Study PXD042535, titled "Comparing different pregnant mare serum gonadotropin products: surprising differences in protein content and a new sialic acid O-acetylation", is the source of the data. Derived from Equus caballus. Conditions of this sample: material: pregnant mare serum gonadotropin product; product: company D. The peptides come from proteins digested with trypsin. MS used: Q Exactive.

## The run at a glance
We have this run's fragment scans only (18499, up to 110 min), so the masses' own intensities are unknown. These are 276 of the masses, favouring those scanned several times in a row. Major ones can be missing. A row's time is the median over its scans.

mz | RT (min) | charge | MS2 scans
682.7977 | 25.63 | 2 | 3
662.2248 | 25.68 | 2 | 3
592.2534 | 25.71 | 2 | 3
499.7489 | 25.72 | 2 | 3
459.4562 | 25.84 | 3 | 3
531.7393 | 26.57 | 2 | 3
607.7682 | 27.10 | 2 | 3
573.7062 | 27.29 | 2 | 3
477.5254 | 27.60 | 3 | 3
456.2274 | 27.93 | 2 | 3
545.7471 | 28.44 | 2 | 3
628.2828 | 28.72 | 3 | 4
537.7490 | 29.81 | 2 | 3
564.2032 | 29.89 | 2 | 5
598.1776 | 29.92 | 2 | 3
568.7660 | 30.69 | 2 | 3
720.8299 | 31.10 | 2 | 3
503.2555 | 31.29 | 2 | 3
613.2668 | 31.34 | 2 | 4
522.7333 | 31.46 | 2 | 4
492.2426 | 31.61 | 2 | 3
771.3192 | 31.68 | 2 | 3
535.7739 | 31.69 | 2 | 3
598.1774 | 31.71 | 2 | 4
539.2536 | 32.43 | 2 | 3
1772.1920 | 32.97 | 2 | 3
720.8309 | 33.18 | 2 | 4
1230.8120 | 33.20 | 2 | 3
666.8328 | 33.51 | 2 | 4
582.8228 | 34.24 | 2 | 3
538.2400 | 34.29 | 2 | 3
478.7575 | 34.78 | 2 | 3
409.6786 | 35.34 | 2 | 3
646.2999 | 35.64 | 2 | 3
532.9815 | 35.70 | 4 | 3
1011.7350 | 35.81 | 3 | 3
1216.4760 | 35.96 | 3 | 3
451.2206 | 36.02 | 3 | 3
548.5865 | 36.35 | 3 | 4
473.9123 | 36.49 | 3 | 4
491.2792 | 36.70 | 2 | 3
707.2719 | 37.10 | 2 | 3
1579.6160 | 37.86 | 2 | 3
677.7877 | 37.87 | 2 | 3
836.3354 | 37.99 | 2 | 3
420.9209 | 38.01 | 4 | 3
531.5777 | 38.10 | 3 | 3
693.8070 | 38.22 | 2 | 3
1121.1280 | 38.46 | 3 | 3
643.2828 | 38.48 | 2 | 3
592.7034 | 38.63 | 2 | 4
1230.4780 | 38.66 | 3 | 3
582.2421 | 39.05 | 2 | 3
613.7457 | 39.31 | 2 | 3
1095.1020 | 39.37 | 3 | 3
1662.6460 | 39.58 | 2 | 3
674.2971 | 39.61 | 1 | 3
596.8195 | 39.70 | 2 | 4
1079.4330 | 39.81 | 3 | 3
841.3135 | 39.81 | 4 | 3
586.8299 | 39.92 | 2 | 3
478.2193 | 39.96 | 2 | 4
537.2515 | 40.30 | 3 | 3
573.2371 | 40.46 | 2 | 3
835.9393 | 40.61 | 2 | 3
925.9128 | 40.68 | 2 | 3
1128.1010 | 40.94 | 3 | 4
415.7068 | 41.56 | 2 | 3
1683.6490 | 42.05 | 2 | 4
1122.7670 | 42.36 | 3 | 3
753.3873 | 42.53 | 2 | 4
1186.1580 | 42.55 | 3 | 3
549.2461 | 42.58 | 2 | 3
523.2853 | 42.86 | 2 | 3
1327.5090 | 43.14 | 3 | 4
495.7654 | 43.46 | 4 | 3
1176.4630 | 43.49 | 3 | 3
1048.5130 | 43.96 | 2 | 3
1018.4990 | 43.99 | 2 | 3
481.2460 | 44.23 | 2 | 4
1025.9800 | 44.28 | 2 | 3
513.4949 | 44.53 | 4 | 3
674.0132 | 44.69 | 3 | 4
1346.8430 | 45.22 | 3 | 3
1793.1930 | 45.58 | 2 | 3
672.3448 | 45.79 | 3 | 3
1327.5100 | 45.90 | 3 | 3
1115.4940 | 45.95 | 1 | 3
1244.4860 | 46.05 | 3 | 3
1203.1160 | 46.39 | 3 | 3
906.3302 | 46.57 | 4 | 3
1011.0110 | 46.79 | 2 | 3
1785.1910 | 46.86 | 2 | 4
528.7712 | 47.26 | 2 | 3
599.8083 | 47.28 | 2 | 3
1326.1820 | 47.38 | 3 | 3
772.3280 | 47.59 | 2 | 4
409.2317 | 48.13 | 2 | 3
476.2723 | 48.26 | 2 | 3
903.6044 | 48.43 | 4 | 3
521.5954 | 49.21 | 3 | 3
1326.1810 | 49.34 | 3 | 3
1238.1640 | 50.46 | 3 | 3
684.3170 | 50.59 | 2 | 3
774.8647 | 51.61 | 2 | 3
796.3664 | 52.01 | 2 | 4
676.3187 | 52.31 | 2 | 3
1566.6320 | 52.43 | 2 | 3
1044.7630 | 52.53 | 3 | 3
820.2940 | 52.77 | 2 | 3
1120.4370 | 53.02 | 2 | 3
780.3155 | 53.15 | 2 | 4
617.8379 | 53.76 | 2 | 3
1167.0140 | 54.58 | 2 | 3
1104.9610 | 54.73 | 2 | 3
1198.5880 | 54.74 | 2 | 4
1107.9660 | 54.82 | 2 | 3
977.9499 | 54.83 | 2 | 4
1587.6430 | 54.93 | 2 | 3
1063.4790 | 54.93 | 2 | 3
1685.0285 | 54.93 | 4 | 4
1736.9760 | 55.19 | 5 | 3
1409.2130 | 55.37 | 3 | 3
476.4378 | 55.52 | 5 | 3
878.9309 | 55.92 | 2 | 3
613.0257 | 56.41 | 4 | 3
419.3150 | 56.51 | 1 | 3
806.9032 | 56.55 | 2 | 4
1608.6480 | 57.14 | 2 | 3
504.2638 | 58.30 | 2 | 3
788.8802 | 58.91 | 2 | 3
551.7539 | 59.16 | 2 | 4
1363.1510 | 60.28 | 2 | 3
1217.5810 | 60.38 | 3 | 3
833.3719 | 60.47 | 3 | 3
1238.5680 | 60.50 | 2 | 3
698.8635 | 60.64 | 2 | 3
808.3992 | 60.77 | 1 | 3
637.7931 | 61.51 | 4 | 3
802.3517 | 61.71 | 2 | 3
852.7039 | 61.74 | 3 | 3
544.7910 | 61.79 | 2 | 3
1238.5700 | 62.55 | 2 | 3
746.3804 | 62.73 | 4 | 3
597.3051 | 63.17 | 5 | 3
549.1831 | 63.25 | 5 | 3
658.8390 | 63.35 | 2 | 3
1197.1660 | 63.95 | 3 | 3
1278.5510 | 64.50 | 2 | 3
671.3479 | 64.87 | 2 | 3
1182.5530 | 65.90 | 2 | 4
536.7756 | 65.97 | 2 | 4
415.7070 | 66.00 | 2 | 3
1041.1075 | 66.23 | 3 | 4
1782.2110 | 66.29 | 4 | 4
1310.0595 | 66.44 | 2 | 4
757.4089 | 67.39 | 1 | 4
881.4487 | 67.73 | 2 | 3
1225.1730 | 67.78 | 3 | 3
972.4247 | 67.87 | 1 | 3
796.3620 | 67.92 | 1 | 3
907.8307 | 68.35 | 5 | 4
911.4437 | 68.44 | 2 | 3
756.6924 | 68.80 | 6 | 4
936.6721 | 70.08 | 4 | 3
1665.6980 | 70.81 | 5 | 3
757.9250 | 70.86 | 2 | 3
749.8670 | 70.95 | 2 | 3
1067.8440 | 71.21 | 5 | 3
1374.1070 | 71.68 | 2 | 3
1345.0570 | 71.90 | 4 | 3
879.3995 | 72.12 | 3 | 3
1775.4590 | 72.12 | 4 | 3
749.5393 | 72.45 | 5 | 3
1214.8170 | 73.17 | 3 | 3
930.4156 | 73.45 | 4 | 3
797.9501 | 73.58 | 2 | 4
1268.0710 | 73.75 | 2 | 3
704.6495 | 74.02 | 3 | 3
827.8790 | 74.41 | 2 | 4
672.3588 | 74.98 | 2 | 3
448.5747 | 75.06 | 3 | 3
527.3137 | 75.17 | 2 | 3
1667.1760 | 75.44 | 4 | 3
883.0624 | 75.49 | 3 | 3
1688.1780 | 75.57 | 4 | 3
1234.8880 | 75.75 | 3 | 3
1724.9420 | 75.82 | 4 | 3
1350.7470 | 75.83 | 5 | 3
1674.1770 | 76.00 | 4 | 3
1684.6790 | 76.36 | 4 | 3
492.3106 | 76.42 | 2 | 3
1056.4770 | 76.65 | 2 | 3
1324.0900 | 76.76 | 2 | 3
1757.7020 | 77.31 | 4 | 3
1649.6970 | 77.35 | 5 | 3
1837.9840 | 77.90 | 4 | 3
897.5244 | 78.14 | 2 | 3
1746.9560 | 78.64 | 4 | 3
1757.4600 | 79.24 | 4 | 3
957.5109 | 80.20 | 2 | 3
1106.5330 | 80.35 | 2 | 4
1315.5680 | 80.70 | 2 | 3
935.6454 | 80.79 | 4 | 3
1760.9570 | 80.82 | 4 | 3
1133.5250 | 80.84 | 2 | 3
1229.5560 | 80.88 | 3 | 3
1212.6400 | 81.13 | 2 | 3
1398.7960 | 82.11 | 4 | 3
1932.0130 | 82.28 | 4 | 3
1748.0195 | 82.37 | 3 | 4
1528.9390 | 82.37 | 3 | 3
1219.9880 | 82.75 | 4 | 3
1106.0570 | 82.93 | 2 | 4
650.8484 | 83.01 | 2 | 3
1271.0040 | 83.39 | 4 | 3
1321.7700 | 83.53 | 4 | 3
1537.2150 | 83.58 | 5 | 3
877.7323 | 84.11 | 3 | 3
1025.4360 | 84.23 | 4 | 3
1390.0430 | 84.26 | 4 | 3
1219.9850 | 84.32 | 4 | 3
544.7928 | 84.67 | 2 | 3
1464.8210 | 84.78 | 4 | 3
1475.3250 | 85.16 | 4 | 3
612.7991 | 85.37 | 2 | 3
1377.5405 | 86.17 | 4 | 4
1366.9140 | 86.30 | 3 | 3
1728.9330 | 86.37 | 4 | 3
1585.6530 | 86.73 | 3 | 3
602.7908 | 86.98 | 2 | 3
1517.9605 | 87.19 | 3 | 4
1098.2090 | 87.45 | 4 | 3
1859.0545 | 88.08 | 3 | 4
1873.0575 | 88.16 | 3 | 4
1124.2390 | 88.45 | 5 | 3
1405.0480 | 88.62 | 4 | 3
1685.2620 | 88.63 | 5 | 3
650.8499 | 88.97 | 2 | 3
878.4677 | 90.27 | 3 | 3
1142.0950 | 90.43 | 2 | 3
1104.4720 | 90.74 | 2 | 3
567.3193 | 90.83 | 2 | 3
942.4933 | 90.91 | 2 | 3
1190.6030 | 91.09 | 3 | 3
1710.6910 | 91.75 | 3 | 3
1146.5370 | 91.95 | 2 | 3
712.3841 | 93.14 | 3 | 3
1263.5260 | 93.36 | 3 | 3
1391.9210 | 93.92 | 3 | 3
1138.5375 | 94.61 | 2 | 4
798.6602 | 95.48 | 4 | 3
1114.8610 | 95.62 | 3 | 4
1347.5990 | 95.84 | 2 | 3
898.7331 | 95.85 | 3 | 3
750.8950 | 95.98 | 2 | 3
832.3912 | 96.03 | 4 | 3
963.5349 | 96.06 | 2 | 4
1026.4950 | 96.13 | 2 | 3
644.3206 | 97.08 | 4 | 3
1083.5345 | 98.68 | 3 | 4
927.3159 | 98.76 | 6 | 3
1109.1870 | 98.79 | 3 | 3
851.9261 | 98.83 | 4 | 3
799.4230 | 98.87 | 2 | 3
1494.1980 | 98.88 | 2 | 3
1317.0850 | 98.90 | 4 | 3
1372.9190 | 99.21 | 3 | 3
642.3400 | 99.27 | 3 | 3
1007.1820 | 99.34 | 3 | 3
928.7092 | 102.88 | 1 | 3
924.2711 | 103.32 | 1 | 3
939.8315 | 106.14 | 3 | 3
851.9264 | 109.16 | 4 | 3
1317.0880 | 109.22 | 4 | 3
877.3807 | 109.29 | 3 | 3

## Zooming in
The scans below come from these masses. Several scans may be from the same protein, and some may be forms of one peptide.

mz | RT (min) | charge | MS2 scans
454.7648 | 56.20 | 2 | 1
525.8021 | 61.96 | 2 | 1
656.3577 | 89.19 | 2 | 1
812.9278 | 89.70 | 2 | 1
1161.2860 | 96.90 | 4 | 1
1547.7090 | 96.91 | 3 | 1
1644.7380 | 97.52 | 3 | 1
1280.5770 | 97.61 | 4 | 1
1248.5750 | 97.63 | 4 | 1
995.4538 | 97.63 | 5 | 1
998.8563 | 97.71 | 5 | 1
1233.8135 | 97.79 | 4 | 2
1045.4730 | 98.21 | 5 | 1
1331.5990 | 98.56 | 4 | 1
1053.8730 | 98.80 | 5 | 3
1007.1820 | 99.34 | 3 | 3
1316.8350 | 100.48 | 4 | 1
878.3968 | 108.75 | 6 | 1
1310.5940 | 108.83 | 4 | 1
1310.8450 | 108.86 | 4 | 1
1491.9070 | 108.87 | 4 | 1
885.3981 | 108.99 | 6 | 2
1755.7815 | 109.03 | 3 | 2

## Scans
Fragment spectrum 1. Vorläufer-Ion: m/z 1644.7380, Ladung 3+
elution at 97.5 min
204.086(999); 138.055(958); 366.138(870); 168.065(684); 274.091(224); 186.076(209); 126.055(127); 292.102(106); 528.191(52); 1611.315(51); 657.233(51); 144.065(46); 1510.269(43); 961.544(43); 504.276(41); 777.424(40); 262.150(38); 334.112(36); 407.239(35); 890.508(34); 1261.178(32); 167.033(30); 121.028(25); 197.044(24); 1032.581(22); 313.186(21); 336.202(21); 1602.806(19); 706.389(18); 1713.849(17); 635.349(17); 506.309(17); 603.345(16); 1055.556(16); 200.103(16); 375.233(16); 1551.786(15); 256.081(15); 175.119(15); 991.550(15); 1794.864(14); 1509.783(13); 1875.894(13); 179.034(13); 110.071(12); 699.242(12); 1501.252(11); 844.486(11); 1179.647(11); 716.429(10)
Interpreted peaks: 204.086 HexNAc oxonium, 138.055 HexNAc fragment oxonium, 366.138 HexHexNAc oxonium, 168.065 HexNAc-2H2O oxonium, 274.091 NeuAc-H2O oxonium, 186.076 HexNAc-H2O oxonium, 292.102 NeuAc oxonium, 528.191 Hex2HexNAc oxonium, 1611.315 Y1 2+, 657.233 HexHexNAcNeuAc oxonium, 144.065 HexNAc fragment oxonium, 961.544 b10, 504.276 y4, 777.424 b8, 262.150 y2, 407.239 b4, 890.508 b9, 1032.581 b11, 336.202 b3, 706.389 b7, 635.349 b6, 506.309 b5, 603.345 y5, 200.103 int. AQ, 375.233 y3, 175.119 y1, 991.550 y8, 1509.783 Y0 2+, 110.071 imm. H, 844.486 y7, 1179.647 b12, 716.429 y6
Peptide: VVHAVEAALAAFNAQNN[Glycan:HexNAc4Hex5NeuAc1]GSYFQLVEISR (confidence 90%)
Protein: Alpha-2-HS-glycoprotein (AHSG, A0A5F5Q0V8)

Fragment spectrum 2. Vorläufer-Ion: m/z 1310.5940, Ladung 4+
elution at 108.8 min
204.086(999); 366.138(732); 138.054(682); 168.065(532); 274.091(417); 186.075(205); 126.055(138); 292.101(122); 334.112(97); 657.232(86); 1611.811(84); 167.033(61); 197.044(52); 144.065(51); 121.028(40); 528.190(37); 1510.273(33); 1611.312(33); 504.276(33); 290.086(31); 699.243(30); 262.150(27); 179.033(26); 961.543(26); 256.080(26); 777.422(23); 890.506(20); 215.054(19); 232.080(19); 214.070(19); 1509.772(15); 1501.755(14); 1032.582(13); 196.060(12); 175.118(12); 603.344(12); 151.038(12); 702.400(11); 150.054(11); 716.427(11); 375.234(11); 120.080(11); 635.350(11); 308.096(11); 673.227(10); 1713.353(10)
Interpreted peaks: 204.086 HexNAc oxonium, 366.138 HexHexNAc oxonium, 138.054 HexNAc fragment oxonium, 168.065 HexNAc-2H2O oxonium, 186.075 HexNAc-H2O oxonium, 1611.811 Y1 2+ iso1, 144.065 HexNAc fragment oxonium, 528.190 Hex2HexNAc oxonium, 1510.273 Y0 2+ iso1, 1611.312 Y1 2+, 504.276 y4, 290.086 NeuGc-H2O oxonium, 262.150 y2, 961.543 b10, 777.422 b8, 890.506 b9, 1509.772 Y0 2+, 1032.582 b11, 175.118 y1, 603.344 y5, 716.427 y6, 375.234 y3, 120.080 imm. F, 635.350 b6, 308.096 NeuGc oxonium
Peptide: VVHAVEAALAAFNAQNNGSYFQLVEISR carrying about 2221 Da of N-glycan of unsettled composition (confidence 90%)
Protein: Alpha-2-HS-glycoprotein (AHSG, A0A5F5Q0V8)

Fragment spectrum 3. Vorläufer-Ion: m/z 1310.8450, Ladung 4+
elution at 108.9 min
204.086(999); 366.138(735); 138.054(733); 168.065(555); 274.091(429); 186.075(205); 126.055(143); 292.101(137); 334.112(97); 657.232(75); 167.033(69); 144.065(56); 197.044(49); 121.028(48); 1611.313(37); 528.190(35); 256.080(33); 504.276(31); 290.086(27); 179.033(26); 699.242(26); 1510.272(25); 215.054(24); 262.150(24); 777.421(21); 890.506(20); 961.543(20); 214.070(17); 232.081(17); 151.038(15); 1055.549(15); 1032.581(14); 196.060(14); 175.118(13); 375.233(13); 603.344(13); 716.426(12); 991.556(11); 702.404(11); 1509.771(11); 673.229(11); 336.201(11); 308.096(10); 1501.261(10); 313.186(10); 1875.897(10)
Interpreted peaks: 204.086 HexNAc oxonium, 366.138 HexHexNAc oxonium, 138.054 HexNAc fragment oxonium, 168.065 HexNAc-2H2O oxonium, 274.091 NeuAc-H2O oxonium, 186.075 HexNAc-H2O oxonium, 292.101 NeuAc oxonium, 657.232 HexHexNAcNeuAc oxonium, 144.065 HexNAc fragment oxonium, 1611.313 Y1 2+, 528.190 Hex2HexNAc oxonium, 504.276 y4, 1510.272 Y0 2+ iso1, 262.150 y2, 777.421 b8, 890.506 b9, 961.543 b10, 1032.581 b11, 175.118 y1, 375.233 y3, 603.344 y5, 716.426 y6, 991.556 y8, 1509.771 Y0 2+, 336.201 b3
Peptide: VVHAVEAALAAFNAQNNGSYFQLVEISR with an N-glycan of about 2222 Da, composition not settled (confidence 90%)
Protein: Alpha-2-HS-glycoprotein (AHSG, A0A5F5Q0V8)

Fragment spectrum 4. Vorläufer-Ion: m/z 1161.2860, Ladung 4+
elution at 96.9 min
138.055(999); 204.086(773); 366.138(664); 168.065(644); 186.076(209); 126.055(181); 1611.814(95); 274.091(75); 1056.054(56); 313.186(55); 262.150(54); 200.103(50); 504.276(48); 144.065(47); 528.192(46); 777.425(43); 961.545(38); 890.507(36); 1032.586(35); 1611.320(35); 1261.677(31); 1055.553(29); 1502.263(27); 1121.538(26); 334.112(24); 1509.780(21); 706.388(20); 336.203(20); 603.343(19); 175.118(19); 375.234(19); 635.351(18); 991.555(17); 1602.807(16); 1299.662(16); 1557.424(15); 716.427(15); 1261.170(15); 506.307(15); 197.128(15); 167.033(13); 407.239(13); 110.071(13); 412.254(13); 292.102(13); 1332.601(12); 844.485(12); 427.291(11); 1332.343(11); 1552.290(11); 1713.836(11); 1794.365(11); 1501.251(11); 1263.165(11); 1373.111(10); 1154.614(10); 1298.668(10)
Interpreted peaks: 138.055 HexNAc fragment oxonium, 204.086 HexNAc oxonium, 366.138 HexHexNAc oxonium, 168.065 HexNAc-2H2O oxonium, 186.076 HexNAc-H2O oxonium, 1611.814 Y1 2+ iso1, 262.150 y2, 200.103 int. AQ, 504.276 y4, 144.065 HexNAc fragment oxonium, 528.192 Hex2HexNAc oxonium, 777.425 b8, 961.545 b10, 890.507 b9, 1032.586 b11, 1611.320 Y1 2+, 1509.780 Y0 2+, 706.388 b7, 336.203 b3, 603.343 y5, 175.118 y1, 375.234 y3, 635.351 b6, 991.555 y8, 1299.662 y11 iso1, 716.427 y6, 506.307 b5, 407.239 b4, 110.071 imm. H, 844.485 y7, 1154.614 y9, 1298.668 y11
Peptide: VVHAVEAALAAFNAQNNGSYFQLVEISR carrying about 1623 Da of N-glycan of unsettled composition, taking the precursor as the M+1 isotope peak (confidence 90%)
Protein: Alpha-2-HS-glycoprotein (AHSG, A0A5F5Q0V8)

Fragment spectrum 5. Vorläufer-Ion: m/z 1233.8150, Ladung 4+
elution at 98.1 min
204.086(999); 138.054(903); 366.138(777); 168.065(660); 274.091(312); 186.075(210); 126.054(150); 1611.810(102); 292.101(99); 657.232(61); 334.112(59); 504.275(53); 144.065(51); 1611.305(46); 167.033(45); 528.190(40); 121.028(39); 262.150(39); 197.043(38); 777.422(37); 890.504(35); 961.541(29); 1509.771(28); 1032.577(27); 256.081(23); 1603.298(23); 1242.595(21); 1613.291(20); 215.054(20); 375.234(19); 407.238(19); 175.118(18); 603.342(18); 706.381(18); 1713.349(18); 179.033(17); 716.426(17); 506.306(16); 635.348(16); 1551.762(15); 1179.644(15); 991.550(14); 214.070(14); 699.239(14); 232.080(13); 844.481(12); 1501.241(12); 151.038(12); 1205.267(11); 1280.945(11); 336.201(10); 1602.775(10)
Interpreted peaks: 204.086 HexNAc oxonium, 138.054 HexNAc fragment oxonium, 366.138 HexHexNAc oxonium, 168.065 HexNAc-2H2O oxonium, 274.091 NeuAc-H2O oxonium, 186.075 HexNAc-H2O oxonium, 1611.810 Y1 2+ iso1, 292.101 NeuAc oxonium, 657.232 HexHexNAcNeuAc oxonium, 504.275 y4, 144.065 HexNAc fragment oxonium, 1611.305 Y1 2+, 528.190 Hex2HexNAc oxonium, 262.150 y2, 777.422 b8, 890.504 b9, 961.541 b10, 1509.771 Y0 2+, 1032.577 b11, 375.234 y3, 407.238 b4, 175.118 y1, 603.342 y5, 706.381 b7, 716.426 y6, 506.306 b5, 635.348 b6, 1179.644 b12, 991.550 y8, 844.481 y7, 336.201 b3
Peptide: VVHAVEAALAAFNAQNN[Glycan:HexNAc4Hex5NeuAc1]GSYFQLVEISR (confidence 90%)
Protein: Alpha-2-HS-glycoprotein (AHSG, A0A5F5Q0V8)

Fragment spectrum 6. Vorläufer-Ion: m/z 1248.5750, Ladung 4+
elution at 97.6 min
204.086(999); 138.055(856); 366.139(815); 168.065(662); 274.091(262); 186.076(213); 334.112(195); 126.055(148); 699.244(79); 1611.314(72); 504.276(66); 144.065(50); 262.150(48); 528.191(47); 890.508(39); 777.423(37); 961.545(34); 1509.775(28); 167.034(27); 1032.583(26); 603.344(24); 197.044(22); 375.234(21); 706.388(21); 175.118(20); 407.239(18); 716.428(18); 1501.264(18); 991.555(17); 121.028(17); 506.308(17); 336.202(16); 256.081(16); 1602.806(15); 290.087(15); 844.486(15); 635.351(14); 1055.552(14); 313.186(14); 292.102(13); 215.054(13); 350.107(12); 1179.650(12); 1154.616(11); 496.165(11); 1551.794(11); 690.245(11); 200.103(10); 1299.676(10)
Interpreted peaks: 204.086 HexNAc oxonium, 138.055 HexNAc fragment oxonium, 366.139 HexHexNAc oxonium, 168.065 HexNAc-2H2O oxonium, 186.076 HexNAc-H2O oxonium, 1611.314 Y1 2+, 504.276 y4, 144.065 HexNAc fragment oxonium, 262.150 y2, 528.191 Hex2HexNAc oxonium, 890.508 b9, 777.423 b8, 961.545 b10, 1509.775 Y0 2+, 1032.583 b11, 603.344 y5, 375.234 y3, 706.388 b7, 175.118 y1, 407.239 b4, 716.428 y6, 991.555 y8, 506.308 b5, 336.202 b3, 844.486 y7, 635.351 b6, 1179.650 b12, 1154.616 y9, 200.103 int. AQ
Peptide: VVHAVEAALAAFNAQNNGSYFQLVEISR with an N-glycan of about 1972 Da, composition not settled, taking the precursor as the M+1 isotope peak (confidence 90%)
Protein: Alpha-2-HS-glycoprotein (AHSG, A0A5F5Q0V8)

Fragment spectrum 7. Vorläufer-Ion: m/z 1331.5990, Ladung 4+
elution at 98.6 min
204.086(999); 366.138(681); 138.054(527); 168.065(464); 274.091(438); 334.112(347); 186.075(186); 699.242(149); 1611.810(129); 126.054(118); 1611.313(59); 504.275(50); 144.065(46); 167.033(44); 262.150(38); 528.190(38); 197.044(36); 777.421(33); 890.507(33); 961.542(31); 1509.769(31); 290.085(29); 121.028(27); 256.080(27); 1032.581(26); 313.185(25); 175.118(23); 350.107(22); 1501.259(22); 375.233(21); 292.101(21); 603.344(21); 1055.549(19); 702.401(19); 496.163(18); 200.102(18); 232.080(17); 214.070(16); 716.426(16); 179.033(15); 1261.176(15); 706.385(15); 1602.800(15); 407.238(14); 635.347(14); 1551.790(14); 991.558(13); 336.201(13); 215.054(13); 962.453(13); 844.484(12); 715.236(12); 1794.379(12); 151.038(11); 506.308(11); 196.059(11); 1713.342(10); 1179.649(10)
Interpreted peaks: 204.086 HexNAc oxonium, 366.138 HexHexNAc oxonium, 138.054 HexNAc fragment oxonium, 168.065 HexNAc-2H2O oxonium, 186.075 HexNAc-H2O oxonium, 1611.810 Y1 2+ iso1, 1611.313 Y1 2+, 504.275 y4, 144.065 HexNAc fragment oxonium, 262.150 y2, 528.190 Hex2HexNAc oxonium, 777.421 b8, 890.507 b9, 961.542 b10, 1509.769 Y0 2+, 1032.581 b11, 175.118 y1, 375.233 y3, 603.344 y5, 200.102 int. AQ, 716.426 y6, 706.385 b7, 407.238 b4, 635.347 b6, 991.558 y8, 336.201 b3, 844.484 y7, 506.308 b5, 1179.649 b12
Peptide: VVHAVEAALAAFNAQNNGSYFQLVEISR, glycosylated (about 2305 Da of glycan, composition uncertain) (confidence 90%)
Protein: Alpha-2-HS-glycoprotein (AHSG, A0A5F5Q0V8)

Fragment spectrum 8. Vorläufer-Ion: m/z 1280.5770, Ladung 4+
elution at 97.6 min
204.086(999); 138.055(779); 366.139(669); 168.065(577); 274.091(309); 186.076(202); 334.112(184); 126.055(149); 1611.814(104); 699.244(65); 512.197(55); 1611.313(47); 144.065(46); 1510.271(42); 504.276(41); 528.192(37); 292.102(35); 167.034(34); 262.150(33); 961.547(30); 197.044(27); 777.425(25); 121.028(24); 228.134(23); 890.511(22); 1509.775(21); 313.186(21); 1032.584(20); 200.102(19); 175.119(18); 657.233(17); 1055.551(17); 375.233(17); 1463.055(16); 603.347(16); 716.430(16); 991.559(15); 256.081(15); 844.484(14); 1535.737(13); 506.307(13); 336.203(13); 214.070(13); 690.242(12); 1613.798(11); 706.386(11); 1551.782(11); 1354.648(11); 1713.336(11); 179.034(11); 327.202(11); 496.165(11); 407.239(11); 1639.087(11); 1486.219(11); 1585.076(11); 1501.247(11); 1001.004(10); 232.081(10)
Interpreted peaks: 204.086 HexNAc oxonium, 138.055 HexNAc fragment oxonium, 366.139 HexHexNAc oxonium, 168.065 HexNAc-2H2O oxonium, 274.091 NeuAc-H2O oxonium, 186.076 HexNAc-H2O oxonium, 1611.814 Y1 2+ iso1, 512.197 HexHexNAcFuc oxonium, 1611.313 Y1 2+, 144.065 HexNAc fragment oxonium, 1510.271 Y0 2+ iso1, 504.276 y4, 528.192 Hex2HexNAc oxonium, 292.102 NeuAc oxonium, 262.150 y2, 961.547 b10, 777.425 b8, 890.511 b9, 1509.775 Y0 2+, 1032.584 b11, 200.102 int. AQ, 175.119 y1, 657.233 HexHexNAcNeuAc oxonium, 375.233 y3, 603.347 y5, 716.430 y6, 991.559 y8, 844.484 y7, 506.307 b5, 336.203 b3, 706.386 b7, 327.202 int. AALA, 407.239 b4
Peptide: VVHAVEAALAAFNAQNN[Glycan:HexNAc5Hex4Fuc1NeuAc1]GSYFQLVEISR (confidence 90%)
Protein: Alpha-2-HS-glycoprotein (AHSG, A0A5F5Q0V8)

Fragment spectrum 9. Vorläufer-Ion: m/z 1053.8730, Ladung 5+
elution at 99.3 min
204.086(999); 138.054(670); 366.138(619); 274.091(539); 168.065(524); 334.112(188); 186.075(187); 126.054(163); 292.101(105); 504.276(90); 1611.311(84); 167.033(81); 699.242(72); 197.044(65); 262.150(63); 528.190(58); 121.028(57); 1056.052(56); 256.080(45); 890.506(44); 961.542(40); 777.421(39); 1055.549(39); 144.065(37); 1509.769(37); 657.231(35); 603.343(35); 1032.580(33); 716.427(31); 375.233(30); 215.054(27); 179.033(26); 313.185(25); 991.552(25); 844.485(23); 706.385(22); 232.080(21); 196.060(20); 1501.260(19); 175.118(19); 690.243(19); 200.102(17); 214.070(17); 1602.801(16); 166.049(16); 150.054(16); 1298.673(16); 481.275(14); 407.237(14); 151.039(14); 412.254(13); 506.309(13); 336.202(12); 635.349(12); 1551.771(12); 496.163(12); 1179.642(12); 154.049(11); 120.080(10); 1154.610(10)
Interpreted peaks: 204.086 HexNAc oxonium, 138.054 HexNAc fragment oxonium, 366.138 HexHexNAc oxonium, 274.091 NeuAc-H2O oxonium, 168.065 HexNAc-2H2O oxonium, 186.075 HexNAc-H2O oxonium, 292.101 NeuAc oxonium, 504.276 y4, 1611.311 Y1 2+, 262.150 y2, 528.190 Hex2HexNAc oxonium, 890.506 b9, 961.542 b10, 777.421 b8, 144.065 HexNAc fragment oxonium, 1509.769 Y0 2+, 657.231 HexHexNAcNeuAc oxonium, 603.343 y5, 1032.580 b11, 716.427 y6, 375.233 y3, 991.552 y8, 844.485 y7, 706.385 b7, 175.118 y1, 200.102 int. AQ, 1298.673 y11, 481.275 b10 2+, 407.237 b4, 506.309 b5, 336.202 b3, 635.349 b6, 1179.642 b12, 120.080 imm. F, 1154.610 y9
Peptide: VVHAVEAALAAFNAQNN[Glycan:HexNAc5Hex4NeuAc2]GSYFQLVEISR isolated at M+1 (confidence 90%)
Protein: Alpha-2-HS-glycoprotein (AHSG, A0A5F5Q0V8)

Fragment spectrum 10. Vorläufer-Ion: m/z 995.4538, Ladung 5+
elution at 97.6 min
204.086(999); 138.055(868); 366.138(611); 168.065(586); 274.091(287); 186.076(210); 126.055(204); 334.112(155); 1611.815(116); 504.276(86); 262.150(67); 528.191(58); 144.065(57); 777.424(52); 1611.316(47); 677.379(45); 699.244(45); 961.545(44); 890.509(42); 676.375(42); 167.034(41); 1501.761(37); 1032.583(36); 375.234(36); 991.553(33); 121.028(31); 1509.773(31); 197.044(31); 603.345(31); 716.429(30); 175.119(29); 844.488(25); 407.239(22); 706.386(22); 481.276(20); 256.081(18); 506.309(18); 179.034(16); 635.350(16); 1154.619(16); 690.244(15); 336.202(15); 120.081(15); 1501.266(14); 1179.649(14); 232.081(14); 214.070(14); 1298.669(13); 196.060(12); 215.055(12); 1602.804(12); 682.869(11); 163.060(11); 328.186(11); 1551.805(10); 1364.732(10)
Interpreted peaks: 204.086 HexNAc oxonium, 138.055 HexNAc fragment oxonium, 366.138 HexHexNAc oxonium, 168.065 HexNAc-2H2O oxonium, 274.091 NeuAc-H2O oxonium, 186.076 HexNAc-H2O oxonium, 1611.815 Y1 2+ iso1, 504.276 y4, 262.150 y2, 528.191 Hex2HexNAc oxonium, 144.065 HexNAc fragment oxonium, 777.424 b8, 1611.316 Y1 2+, 961.545 b10, 890.509 b9, 1032.583 b11, 375.234 y3, 991.553 y8, 1509.773 Y0 2+, 603.345 y5, 716.429 y6, 175.119 y1, 844.488 y7, 407.239 b4, 706.386 b7, 481.276 b10 2+, 506.309 b5, 635.350 b6, 1154.619 y9, 336.202 b3, 120.081 imm. F, 1179.649 b12, 1298.669 y11, 682.869 b14 2+, 1364.732 b14
Peptide: VVHAVEAALAAFNAQNNGSYFQLVEISR plus an N-glycan near 1955 Da; its composition is open (confidence 90%)
Protein: Alpha-2-HS-glycoprotein (AHSG, A0A5F5Q0V8)

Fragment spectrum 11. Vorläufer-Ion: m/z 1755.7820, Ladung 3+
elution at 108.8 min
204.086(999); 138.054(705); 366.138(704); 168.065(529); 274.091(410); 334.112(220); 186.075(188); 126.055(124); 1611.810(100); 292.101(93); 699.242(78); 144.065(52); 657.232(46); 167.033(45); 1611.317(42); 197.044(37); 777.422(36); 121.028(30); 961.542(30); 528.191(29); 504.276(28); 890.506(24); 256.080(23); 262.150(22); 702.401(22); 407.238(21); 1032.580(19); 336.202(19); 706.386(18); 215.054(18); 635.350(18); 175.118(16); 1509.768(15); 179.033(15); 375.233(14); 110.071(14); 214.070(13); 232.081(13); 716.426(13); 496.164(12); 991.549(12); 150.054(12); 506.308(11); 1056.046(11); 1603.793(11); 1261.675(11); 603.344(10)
Interpreted peaks: 204.086 HexNAc oxonium, 138.054 HexNAc fragment oxonium, 366.138 HexHexNAc oxonium, 168.065 HexNAc-2H2O oxonium, 274.091 NeuAc-H2O oxonium, 186.075 HexNAc-H2O oxonium, 1611.810 Y1 2+ iso1, 292.101 NeuAc oxonium, 144.065 HexNAc fragment oxonium, 657.232 HexHexNAcNeuAc oxonium, 1611.317 Y1 2+, 777.422 b8, 961.542 b10, 528.191 Hex2HexNAc oxonium, 504.276 y4, 890.506 b9, 262.150 y2, 407.238 b4, 1032.580 b11, 336.202 b3, 706.386 b7, 635.350 b6, 175.118 y1, 1509.768 Y0 2+, 375.233 y3, 110.071 imm. H, 716.426 y6, 991.549 y8, 506.308 b5, 603.344 y5
Peptide: VVHAVEAALAAFNAQNN[Glycan:HexNAc5Hex4NeuAc2]GSYFQLVEISR isolated at M+1 (confidence 90%)
Protein: Alpha-2-HS-glycoprotein (AHSG, A0A5F5Q0V8)

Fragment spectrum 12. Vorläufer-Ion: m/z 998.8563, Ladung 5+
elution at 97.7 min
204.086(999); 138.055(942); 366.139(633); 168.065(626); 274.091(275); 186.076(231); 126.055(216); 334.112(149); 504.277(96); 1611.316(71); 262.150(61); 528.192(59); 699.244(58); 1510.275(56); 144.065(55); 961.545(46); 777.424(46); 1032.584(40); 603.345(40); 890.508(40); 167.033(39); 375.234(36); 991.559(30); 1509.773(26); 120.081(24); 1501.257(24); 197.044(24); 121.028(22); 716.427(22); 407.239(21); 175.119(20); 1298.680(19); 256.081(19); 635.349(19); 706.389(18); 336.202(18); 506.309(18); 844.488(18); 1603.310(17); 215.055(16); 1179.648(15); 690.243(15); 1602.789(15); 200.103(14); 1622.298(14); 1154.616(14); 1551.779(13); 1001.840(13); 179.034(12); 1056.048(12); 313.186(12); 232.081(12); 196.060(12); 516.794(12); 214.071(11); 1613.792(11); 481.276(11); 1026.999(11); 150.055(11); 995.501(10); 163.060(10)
Interpreted peaks: 204.086 HexNAc oxonium, 138.055 HexNAc fragment oxonium, 366.139 HexHexNAc oxonium, 168.065 HexNAc-2H2O oxonium, 186.076 HexNAc-H2O oxonium, 504.277 y4, 1611.316 Y1 2+, 262.150 y2, 528.192 Hex2HexNAc oxonium, 1510.275 Y0 2+ iso1, 144.065 HexNAc fragment oxonium, 961.545 b10, 777.424 b8, 1032.584 b11, 603.345 y5, 890.508 b9, 375.234 y3, 991.559 y8, 1509.773 Y0 2+, 120.081 imm. F, 716.427 y6, 407.239 b4, 175.119 y1, 1298.680 y11, 635.349 b6, 706.389 b7, 336.202 b3, 506.309 b5, 844.488 y7, 1179.648 b12, 200.103 int. AQ, 1154.616 y9, 516.794 b11 2+, 481.276 b10 2+
Peptide: VVHAVEAALAAFNAQNNGSYFQLVEISR with an N-glycan of about 1972 Da, composition not settled (confidence 90%)
Protein: Alpha-2-HS-glycoprotein (AHSG, A0A5F5Q0V8)

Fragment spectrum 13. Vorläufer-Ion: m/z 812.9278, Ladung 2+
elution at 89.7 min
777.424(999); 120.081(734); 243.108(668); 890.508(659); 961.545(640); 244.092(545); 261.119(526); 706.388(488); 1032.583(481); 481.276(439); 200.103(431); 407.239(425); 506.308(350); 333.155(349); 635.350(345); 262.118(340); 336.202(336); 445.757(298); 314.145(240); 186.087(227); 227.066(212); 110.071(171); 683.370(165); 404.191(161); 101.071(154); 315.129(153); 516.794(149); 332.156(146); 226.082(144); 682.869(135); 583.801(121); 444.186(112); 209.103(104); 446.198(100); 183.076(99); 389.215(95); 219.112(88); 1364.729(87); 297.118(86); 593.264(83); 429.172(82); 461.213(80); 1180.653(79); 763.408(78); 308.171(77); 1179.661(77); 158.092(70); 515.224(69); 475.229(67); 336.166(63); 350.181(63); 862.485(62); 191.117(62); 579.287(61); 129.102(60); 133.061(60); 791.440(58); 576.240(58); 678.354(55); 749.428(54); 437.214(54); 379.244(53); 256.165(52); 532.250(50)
Interpreted peaks: 777.424 b8, 120.081 imm. F, 243.108 y2-H2O, 890.508 b9, 961.545 b10, 244.092 y2-NH3, 261.119 y2, 706.388 b7, 1032.583 b11, 481.276 b10 2+, 200.103 int. AQ, 407.239 b4, 506.308 b5, 333.155 int. AFN, 635.350 b6, 262.118 int. FN, 336.202 b3, 445.757 b9 2+, 314.145 y3-H2O, 186.087 int. NA, 110.071 imm. H, 683.370 b14 2+ iso1, 404.191 int. AAFN, 101.071 imm. Q, 315.129 y3-NH3, 516.794 b11 2+, 332.156 y3, 682.869 b14 2+, 209.103 int. HA, 446.198 y4, 389.215 b8 2+, 219.112 int. AF, 1364.729 b14, 593.264 y5, 429.172 y4-NH3, 461.213 int. FNAQ, 308.171 int. VHA, 158.092 int. NA-CO, 191.117 int. AF-CO, 133.061 y1, 576.240 y5-NH3, 749.428 a8, 437.214 int. HAVE, 379.244 a4, 256.165 int. AAL
Peptide: VVHAVEAALAAFNAQN (confidence 99%)
Protein: Alpha-2-HS-glycoprotein (AHSG, A0A5F5Q0V8)

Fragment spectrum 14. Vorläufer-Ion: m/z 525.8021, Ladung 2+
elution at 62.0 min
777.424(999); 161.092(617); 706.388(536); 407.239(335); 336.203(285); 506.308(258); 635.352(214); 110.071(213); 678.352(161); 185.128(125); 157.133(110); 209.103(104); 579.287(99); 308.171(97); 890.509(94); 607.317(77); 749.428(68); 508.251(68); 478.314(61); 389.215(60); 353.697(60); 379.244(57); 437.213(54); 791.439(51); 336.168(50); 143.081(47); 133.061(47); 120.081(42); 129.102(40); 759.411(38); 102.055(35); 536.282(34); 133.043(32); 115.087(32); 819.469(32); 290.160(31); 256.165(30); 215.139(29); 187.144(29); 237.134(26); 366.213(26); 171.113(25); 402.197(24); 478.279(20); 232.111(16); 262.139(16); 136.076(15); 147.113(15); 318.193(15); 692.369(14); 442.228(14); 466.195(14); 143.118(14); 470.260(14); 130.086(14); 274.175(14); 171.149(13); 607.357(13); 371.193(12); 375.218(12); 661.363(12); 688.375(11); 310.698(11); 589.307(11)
Against scan 13, the neutral mass is about 574.25 Da lighter. Shared peaks include scan 13's b3, b4, b5, b6, b7, b8, b8 2+ and b9.
Interpreted peaks: 777.424 b8, 161.092 y2, 706.388 b7, 407.239 b4, 336.203 b3, 506.308 b5, 635.352 b6, 110.071 imm. H, 185.128 int. AL, 157.133 int. AL-CO, 209.103 int. HA, 308.171 int. VHA, 890.509 b9, 749.428 a8, 478.314 a5, 389.215 b8 2+, 353.697 b7 2+, 379.244 a4, 437.213 int. HAVE, 143.081 y2-H2O, 759.411 b8-H2O, 102.055 imm. E, 256.165 y3-H2O, 237.134 int. VH, 171.113 int. AV, 318.193 b3-H2O, 143.118 int. AV-CO, 274.175 y3, 171.149 a2, 607.357 a6, 371.193 int. AVEA, 688.375 b7-H2O
Peptide: VVHAVEAALAA (confidence 99%)
Protein: Alpha-2-HS-glycoprotein (AHSG, A0A5F5Q0V8)

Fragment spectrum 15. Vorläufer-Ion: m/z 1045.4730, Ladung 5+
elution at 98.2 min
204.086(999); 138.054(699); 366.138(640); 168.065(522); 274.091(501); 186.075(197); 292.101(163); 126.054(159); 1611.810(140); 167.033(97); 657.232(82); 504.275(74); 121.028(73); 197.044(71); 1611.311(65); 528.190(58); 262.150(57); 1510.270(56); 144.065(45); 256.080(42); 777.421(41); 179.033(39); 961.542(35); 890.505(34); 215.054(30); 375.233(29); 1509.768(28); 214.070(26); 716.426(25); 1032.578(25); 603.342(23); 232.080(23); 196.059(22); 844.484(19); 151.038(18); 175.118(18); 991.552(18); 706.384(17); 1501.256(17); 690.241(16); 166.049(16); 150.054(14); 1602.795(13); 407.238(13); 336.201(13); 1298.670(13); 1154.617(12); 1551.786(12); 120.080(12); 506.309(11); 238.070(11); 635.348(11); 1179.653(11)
Interpreted peaks: 204.086 HexNAc oxonium, 138.054 HexNAc fragment oxonium, 366.138 HexHexNAc oxonium, 168.065 HexNAc-2H2O oxonium, 274.091 NeuAc-H2O oxonium, 186.075 HexNAc-H2O oxonium, 292.101 NeuAc oxonium, 1611.810 Y1 2+ iso1, 657.232 HexHexNAcNeuAc oxonium, 504.275 y4, 1611.311 Y1 2+, 528.190 Hex2HexNAc oxonium, 262.150 y2, 1510.270 Y0 2+ iso1, 144.065 HexNAc fragment oxonium, 777.421 b8, 961.542 b10, 890.505 b9, 375.233 y3, 1509.768 Y0 2+, 716.426 y6, 1032.578 b11, 603.342 y5, 844.484 y7, 175.118 y1, 991.552 y8, 706.384 b7, 407.238 b4, 336.201 b3, 1298.670 y11, 1154.617 y9, 120.080 imm. F, 506.309 b5, 635.348 b6, 1179.653 b12
Peptide: VVHAVEAALAAFNAQNN[Glycan:HexNAc4Hex5NeuAc2]GSYFQLVEISR (confidence 90%)
Protein: Alpha-2-HS-glycoprotein (AHSG, A0A5F5Q0V8)

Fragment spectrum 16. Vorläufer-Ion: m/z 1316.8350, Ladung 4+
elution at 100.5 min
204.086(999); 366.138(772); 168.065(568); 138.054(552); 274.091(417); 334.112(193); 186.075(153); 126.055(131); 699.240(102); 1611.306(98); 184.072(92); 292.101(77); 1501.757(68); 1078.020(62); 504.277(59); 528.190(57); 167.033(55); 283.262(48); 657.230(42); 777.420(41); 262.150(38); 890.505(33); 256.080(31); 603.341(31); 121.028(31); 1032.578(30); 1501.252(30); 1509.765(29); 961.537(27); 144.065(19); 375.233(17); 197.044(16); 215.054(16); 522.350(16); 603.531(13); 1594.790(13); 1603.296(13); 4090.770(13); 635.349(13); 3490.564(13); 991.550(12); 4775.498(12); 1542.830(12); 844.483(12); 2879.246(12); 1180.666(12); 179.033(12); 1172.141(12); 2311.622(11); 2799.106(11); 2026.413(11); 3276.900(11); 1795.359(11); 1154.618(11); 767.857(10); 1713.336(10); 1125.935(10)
Interpreted peaks: 204.086 HexNAc oxonium, 366.138 HexHexNAc oxonium, 168.065 HexNAc-2H2O oxonium, 138.054 HexNAc fragment oxonium, 274.091 NeuAc-H2O oxonium, 186.075 HexNAc-H2O oxonium, 1611.306 Y1 2+, 292.101 NeuAc oxonium, 504.277 y4, 528.190 Hex2HexNAc oxonium, 657.230 HexHexNAcNeuAc oxonium, 777.420 b8, 262.150 y2, 890.505 b9, 603.341 y5, 1032.578 b11, 1509.765 Y0 2+, 961.537 b10, 144.065 HexNAc fragment oxonium, 375.233 y3, 635.349 b6, 991.550 y8, 844.483 y7, 1154.618 y9
Peptide: VVHAVEAALAAFNAQNN[Glycan:HexNAc5Hex4NeuAc2]GSYFQLVEISR (confidence 90%)
Protein: Alpha-2-HS-glycoprotein (AHSG, A0A5F5Q0V8)

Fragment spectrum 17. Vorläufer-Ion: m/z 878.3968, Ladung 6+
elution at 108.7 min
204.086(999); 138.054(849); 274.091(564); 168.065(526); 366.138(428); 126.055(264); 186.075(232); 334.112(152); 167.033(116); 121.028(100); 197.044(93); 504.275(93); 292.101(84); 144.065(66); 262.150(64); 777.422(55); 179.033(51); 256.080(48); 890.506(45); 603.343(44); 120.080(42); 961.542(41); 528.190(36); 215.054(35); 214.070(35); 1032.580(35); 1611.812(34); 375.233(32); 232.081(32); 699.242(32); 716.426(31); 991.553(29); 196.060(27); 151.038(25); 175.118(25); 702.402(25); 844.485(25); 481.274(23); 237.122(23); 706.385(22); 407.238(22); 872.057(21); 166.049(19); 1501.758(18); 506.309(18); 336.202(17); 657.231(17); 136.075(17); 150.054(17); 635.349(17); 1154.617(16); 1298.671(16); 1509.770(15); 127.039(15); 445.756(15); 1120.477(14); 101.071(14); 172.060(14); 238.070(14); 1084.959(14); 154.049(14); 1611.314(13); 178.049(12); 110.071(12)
Interpreted peaks: 204.086 HexNAc oxonium, 138.054 HexNAc fragment oxonium, 274.091 NeuAc-H2O oxonium, 168.065 HexNAc-2H2O oxonium, 366.138 HexHexNAc oxonium, 186.075 HexNAc-H2O oxonium, 504.275 y4, 292.101 NeuAc oxonium, 144.065 HexNAc fragment oxonium, 262.150 y2, 777.422 b8, 890.506 b9, 603.343 y5, 120.080 imm. F, 961.542 b10, 528.190 Hex2HexNAc oxonium, 1032.580 b11, 1611.812 Y1 2+ iso1, 375.233 y3, 716.426 y6, 991.553 y8, 175.118 y1, 844.485 y7, 481.274 b10 2+, 706.385 b7, 407.238 b4, 506.309 b5, 336.202 b3, 657.231 HexHexNAcNeuAc oxonium, 136.075 imm. Y, 635.349 b6, 1154.617 y9, 1298.671 y11, 1509.770 Y0 2+, 445.756 b9 2+, 101.071 imm. Q, 1611.314 Y1 2+, 110.071 imm. H
Peptide: VVHAVEAALAAFNAQNN[Glycan:HexNAc5Hex4NeuAc2]GSYFQLVEISR isolated at M+1 (confidence 90%)
Protein: Alpha-2-HS-glycoprotein (AHSG, A0A5F5Q0V8)

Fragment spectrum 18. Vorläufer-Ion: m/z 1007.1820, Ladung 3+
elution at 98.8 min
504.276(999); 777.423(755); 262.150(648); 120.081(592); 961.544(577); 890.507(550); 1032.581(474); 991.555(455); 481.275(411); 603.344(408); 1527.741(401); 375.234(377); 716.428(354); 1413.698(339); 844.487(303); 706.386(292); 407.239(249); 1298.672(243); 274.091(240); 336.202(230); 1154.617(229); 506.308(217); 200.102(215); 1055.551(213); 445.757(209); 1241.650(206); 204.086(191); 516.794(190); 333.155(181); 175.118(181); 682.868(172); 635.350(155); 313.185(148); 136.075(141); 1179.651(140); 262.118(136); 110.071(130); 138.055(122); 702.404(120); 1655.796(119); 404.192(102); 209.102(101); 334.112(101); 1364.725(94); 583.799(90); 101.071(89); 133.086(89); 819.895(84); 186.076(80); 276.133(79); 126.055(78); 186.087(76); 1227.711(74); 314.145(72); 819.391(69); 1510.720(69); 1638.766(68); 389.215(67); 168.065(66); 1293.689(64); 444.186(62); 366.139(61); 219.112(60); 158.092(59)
Relative to scan 13, the neutral mass is about 1394.68 Da heavier. Shared peaks include that scan's b9, b9 2+, b10, b10 2+, b11, b11 2+, b14 and b14 2+. Shifted by that mass: scan 13's y1 to 1527.741 (y13 here), y2 to 1655.796 (y14 here).
Interpreted peaks: 504.276 y4, 777.423 b8, 262.150 y2, 120.081 imm. F, 961.544 b10, 890.507 b9, 1032.581 b11, 991.555 y8, 481.275 b10 2+, 603.344 y5, 1527.741 y13, 375.234 y3, 716.428 y6, 1413.698 y12, 844.487 y7, 706.386 b7, 407.239 b4, 1298.672 y11, 336.202 b3, 1154.617 y9, 506.308 b5, 200.102 int. AQ, 445.757 b9 2+, 1241.650 y10, 516.794 b11 2+, 333.155 int. AFN, 175.118 y1, 682.868 b14 2+, 635.350 b6, 136.075 imm. Y, 1179.651 b12, 262.118 int. FN, 110.071 imm. H, 1655.796 y14, 404.192 int. AAFN, 209.102 int. HA, 1364.725 b14, 101.071 imm. Q, 819.895 y14-NH3 2+, 276.133 int. FQ, 186.087 int. NA, 314.145 int. NAQ, 819.391 y14-H2O 2+, 1510.720 y13-NH3, 1638.766 y14-NH3, 389.215 b8 2+, 1293.689 b13, 219.112 int. AF, 158.092 y1-NH3
Peptide: VVHAVEAALAAFNAQNN[Deamidated]GSYFQLVEISR (confidence 98%)
Protein: Alpha-2-HS-glycoprotein (AHSG, A0A5F5Q0V8)

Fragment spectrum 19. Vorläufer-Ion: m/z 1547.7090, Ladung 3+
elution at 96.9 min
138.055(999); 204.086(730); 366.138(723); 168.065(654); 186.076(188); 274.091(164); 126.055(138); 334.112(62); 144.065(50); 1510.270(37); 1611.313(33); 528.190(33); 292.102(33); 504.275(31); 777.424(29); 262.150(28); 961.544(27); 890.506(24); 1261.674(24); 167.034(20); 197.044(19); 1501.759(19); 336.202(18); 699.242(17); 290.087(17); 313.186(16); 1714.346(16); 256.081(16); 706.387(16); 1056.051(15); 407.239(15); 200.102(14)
Interpreted peaks: nothing assigned
Peptide: not identified

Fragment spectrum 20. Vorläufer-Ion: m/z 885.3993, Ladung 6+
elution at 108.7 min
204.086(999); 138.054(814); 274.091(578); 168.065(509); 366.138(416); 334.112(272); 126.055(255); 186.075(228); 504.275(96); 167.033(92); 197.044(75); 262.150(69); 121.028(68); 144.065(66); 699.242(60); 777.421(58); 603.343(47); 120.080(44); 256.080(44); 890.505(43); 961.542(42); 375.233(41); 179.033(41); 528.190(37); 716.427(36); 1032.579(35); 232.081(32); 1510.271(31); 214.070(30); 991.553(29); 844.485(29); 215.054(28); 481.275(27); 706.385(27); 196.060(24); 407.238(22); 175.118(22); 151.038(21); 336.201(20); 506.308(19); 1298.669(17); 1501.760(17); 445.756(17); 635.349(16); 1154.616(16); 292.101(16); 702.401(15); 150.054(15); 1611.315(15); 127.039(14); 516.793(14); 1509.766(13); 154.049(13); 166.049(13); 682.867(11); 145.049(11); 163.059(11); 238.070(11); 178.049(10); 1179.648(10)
Interpreted peaks: 204.086 HexNAc oxonium, 138.054 HexNAc fragment oxonium, 274.091 NeuAc-H2O oxonium, 168.065 HexNAc-2H2O oxonium, 366.138 HexHexNAc oxonium, 186.075 HexNAc-H2O oxonium, 504.275 y4, 262.150 y2, 144.065 HexNAc fragment oxonium, 777.421 b8, 603.343 y5, 120.080 imm. F, 890.505 b9, 961.542 b10, 375.233 y3, 528.190 Hex2HexNAc oxonium, 716.427 y6, 1032.579 b11, 1510.271 Y0 2+ iso1, 991.553 y8, 844.485 y7, 481.275 b10 2+, 706.385 b7, 407.238 b4, 175.118 y1, 336.201 b3, 506.308 b5, 1298.669 y11, 445.756 b9 2+, 635.349 b6, 1154.616 y9, 292.101 NeuAc oxonium, 1611.315 Y1 2+, 516.793 b11 2+, 1509.766 Y0 2+, 682.867 b14 2+, 1179.648 b12
Peptide: VVHAVEAALAAFNAQNNGSYFQLVEISR plus an N-glycan near 2288 Da; its composition is open, taking the precursor as the M+1 isotope peak (confidence 90%)
Protein: Alpha-2-HS-glycoprotein (AHSG, A0A5F5Q0V8)

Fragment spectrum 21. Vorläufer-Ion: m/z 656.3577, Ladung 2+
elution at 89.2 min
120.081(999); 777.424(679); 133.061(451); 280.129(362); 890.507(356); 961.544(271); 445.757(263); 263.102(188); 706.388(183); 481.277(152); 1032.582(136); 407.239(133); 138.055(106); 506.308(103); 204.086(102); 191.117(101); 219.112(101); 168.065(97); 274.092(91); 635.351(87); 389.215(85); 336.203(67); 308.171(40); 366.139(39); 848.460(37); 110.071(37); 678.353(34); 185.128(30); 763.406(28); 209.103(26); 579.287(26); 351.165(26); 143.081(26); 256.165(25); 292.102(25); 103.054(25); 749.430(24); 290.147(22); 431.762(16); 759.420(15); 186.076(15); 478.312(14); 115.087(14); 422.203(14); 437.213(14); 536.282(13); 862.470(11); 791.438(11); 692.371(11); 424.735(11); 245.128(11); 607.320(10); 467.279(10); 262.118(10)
Relative to scan 14, the neutral mass is about 261.11 Da heavier. Recurring here: scan 14's b3, b4, b5, b6, b7, b8, b8 2+ and b9. Moved by the same mass: scan 14's y2 to 422.203 (y4 here).
Interpreted peaks: 120.081 imm. F, 777.424 b8, 133.061 y1, 280.129 y2, 890.507 b9, 961.544 b10, 445.757 b9 2+, 263.102 y2-NH3, 706.388 b7, 481.277 b10 2+, 1032.582 b11, 407.239 b4, 506.308 b5, 191.117 int. AF-CO, 219.112 int. AF, 635.351 b6, 389.215 b8 2+, 336.203 b3, 308.171 int. VHA, 110.071 imm. H, 185.128 int. AL, 209.103 int. HA, 351.165 y3, 143.081 int. AA, 256.165 int. AAL, 749.430 a8, 290.147 int. AAF, 759.420 b8-H2O, 478.312 a5, 115.087 int. AA-CO, 422.203 y4, 437.213 int. HAVE, 262.118 y2-H2O
Peptide: VVHAVEAALAAFN (confidence 99%)
Protein: Alpha-2-HS-glycoprotein (AHSG, A0A5F5Q0V8)

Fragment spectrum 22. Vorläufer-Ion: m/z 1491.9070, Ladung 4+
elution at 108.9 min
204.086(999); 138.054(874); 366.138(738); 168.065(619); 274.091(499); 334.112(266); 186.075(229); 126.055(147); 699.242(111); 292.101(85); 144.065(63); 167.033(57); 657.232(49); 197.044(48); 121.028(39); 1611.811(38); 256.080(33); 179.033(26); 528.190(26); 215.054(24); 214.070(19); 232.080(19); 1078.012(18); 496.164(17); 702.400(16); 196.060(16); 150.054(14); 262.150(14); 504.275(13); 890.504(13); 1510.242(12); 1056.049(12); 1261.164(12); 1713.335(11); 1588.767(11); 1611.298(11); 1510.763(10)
Interpreted peaks: nothing assigned
Peptide: unknown

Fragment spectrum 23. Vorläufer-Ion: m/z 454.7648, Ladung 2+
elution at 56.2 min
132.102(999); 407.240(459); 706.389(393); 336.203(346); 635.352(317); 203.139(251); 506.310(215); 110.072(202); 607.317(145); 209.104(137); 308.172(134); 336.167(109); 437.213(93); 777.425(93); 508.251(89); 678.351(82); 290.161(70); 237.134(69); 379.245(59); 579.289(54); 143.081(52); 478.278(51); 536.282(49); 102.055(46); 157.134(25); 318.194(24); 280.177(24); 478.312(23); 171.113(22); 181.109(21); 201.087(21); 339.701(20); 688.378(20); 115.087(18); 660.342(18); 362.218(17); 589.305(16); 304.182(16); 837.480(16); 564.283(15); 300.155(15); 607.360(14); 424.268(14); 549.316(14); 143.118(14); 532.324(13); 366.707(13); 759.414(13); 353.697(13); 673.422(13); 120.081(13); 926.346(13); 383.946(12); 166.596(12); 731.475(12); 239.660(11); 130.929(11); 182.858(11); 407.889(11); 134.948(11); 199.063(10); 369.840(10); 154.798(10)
Relative to scan 14, the neutral mass is about 142.07 Da lighter. The peaks in common include that scan's b3, b4, b5, b6, b7, b7 2+ and b8. Moved by the same mass: scan 14's y3 to 132.102 (y1 here).
Interpreted peaks: 132.102 y1, 407.240 b4, 706.389 b7, 336.203 b3, 635.352 b6, 203.139 y2, 506.310 b5, 110.072 imm. H, 209.104 int. HA, 308.172 int. VHA, 437.213 int. HAVE, 777.425 b8, 237.134 int. VH, 379.245 a4, 143.081 int. AA, 102.055 imm. E, 318.194 b3-H2O, 478.312 a5, 171.113 int. AV, 181.109 int. HA-CO, 201.087 int. EA, 688.378 b7-H2O, 115.087 int. AA-CO, 300.155 int. AVE, 607.360 a6, 143.118 int. AV-CO, 759.414 b8-H2O, 353.697 b7 2+
Peptide: VVHAVEAAL (confidence 98%)
Protein: Alpha-2-HS-glycoprotein (AHSG, A0A5F5Q0V8)

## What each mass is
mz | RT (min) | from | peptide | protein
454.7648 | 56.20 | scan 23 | VVHAVEAAL | AHSG
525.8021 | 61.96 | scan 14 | VVHAVEAALAA | AHSG
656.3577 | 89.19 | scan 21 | VVHAVEAALAAFN | AHSG
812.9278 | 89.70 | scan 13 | VVHAVEAALAAFNAQN | AHSG
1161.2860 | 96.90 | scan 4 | VVHAVEAALAAFNAQNNGSYFQLVEISR carrying about 1623 Da of N-glycan of unsettled composition, taking the precursor as the M+1 isotope peak | AHSG
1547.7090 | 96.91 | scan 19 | unassigned | -
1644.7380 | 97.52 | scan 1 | VVHAVEAALAAFNAQNN[Glycan:HexNAc4Hex5NeuAc1]GSYFQLVEISR | AHSG
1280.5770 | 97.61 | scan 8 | VVHAVEAALAAFNAQNN[Glycan:HexNAc5Hex4Fuc1NeuAc1]GSYFQLVEISR | AHSG
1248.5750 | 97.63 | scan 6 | VVHAVEAALAAFNAQNNGSYFQLVEISR carrying about 1972 Da of N-glycan of unsettled composition, taking the precursor as the M+1 isotope peak | AHSG
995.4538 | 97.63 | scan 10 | VVHAVEAALAAFNAQNNGSYFQLVEISR, glycosylated (about 1955 Da of glycan, composition uncertain) | AHSG
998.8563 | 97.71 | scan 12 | VVHAVEAALAAFNAQNNGSYFQLVEISR, glycosylated (about 1972 Da of glycan, composition uncertain) | AHSG
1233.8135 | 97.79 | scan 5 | VVHAVEAALAAFNAQNN[Glycan:HexNAc4Hex5NeuAc1]GSYFQLVEISR | AHSG
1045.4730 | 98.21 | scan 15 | VVHAVEAALAAFNAQNN[Glycan:HexNAc4Hex5NeuAc2]GSYFQLVEISR | AHSG
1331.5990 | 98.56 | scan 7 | VVHAVEAALAAFNAQNNGSYFQLVEISR, glycosylated (about 2305 Da of glycan, composition uncertain) | AHSG
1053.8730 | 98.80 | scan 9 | VVHAVEAALAAFNAQNN[Glycan:HexNAc5Hex4NeuAc2]GSYFQLVEISR isolated at M+1 | AHSG
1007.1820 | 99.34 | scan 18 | VVHAVEAALAAFNAQNN[Deamidated]GSYFQLVEISR | AHSG
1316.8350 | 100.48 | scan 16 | VVHAVEAALAAFNAQNN[Glycan:HexNAc5Hex4NeuAc2]GSYFQLVEISR | AHSG
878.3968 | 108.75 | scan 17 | VVHAVEAALAAFNAQNN[Glycan:HexNAc5Hex4NeuAc2]GSYFQLVEISR isolated at M+1 | AHSG
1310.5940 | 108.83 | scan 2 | VVHAVEAALAAFNAQNNGSYFQLVEISR carrying about 2221 Da of N-glycan of unsettled composition | AHSG
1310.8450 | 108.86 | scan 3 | VVHAVEAALAAFNAQNNGSYFQLVEISR carrying about 2222 Da of N-glycan of unsettled composition | AHSG
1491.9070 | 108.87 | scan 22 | unassigned | -
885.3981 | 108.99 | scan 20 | VVHAVEAALAAFNAQNNGSYFQLVEISR, glycosylated (about 2288 Da of glycan, composition uncertain), taking the precursor as the M+1 isotope peak | AHSG
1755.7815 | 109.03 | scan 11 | VVHAVEAALAAFNAQNN[Glycan:HexNAc5Hex4NeuAc2]GSYFQLVEISR isolated at M+1 | AHSG

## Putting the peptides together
- Scans 1, 2, 3, 4, 5, 6, 7, 8, 9, 10, 11, 12, 13, 14, 15, 16, 17, 18, 20, 21 and 23: 5 peptides of Alpha-2-HS-glycoprotein (AHSG, A0A5F5Q0V8). These scans cover residues 159-186 of its 363 residues.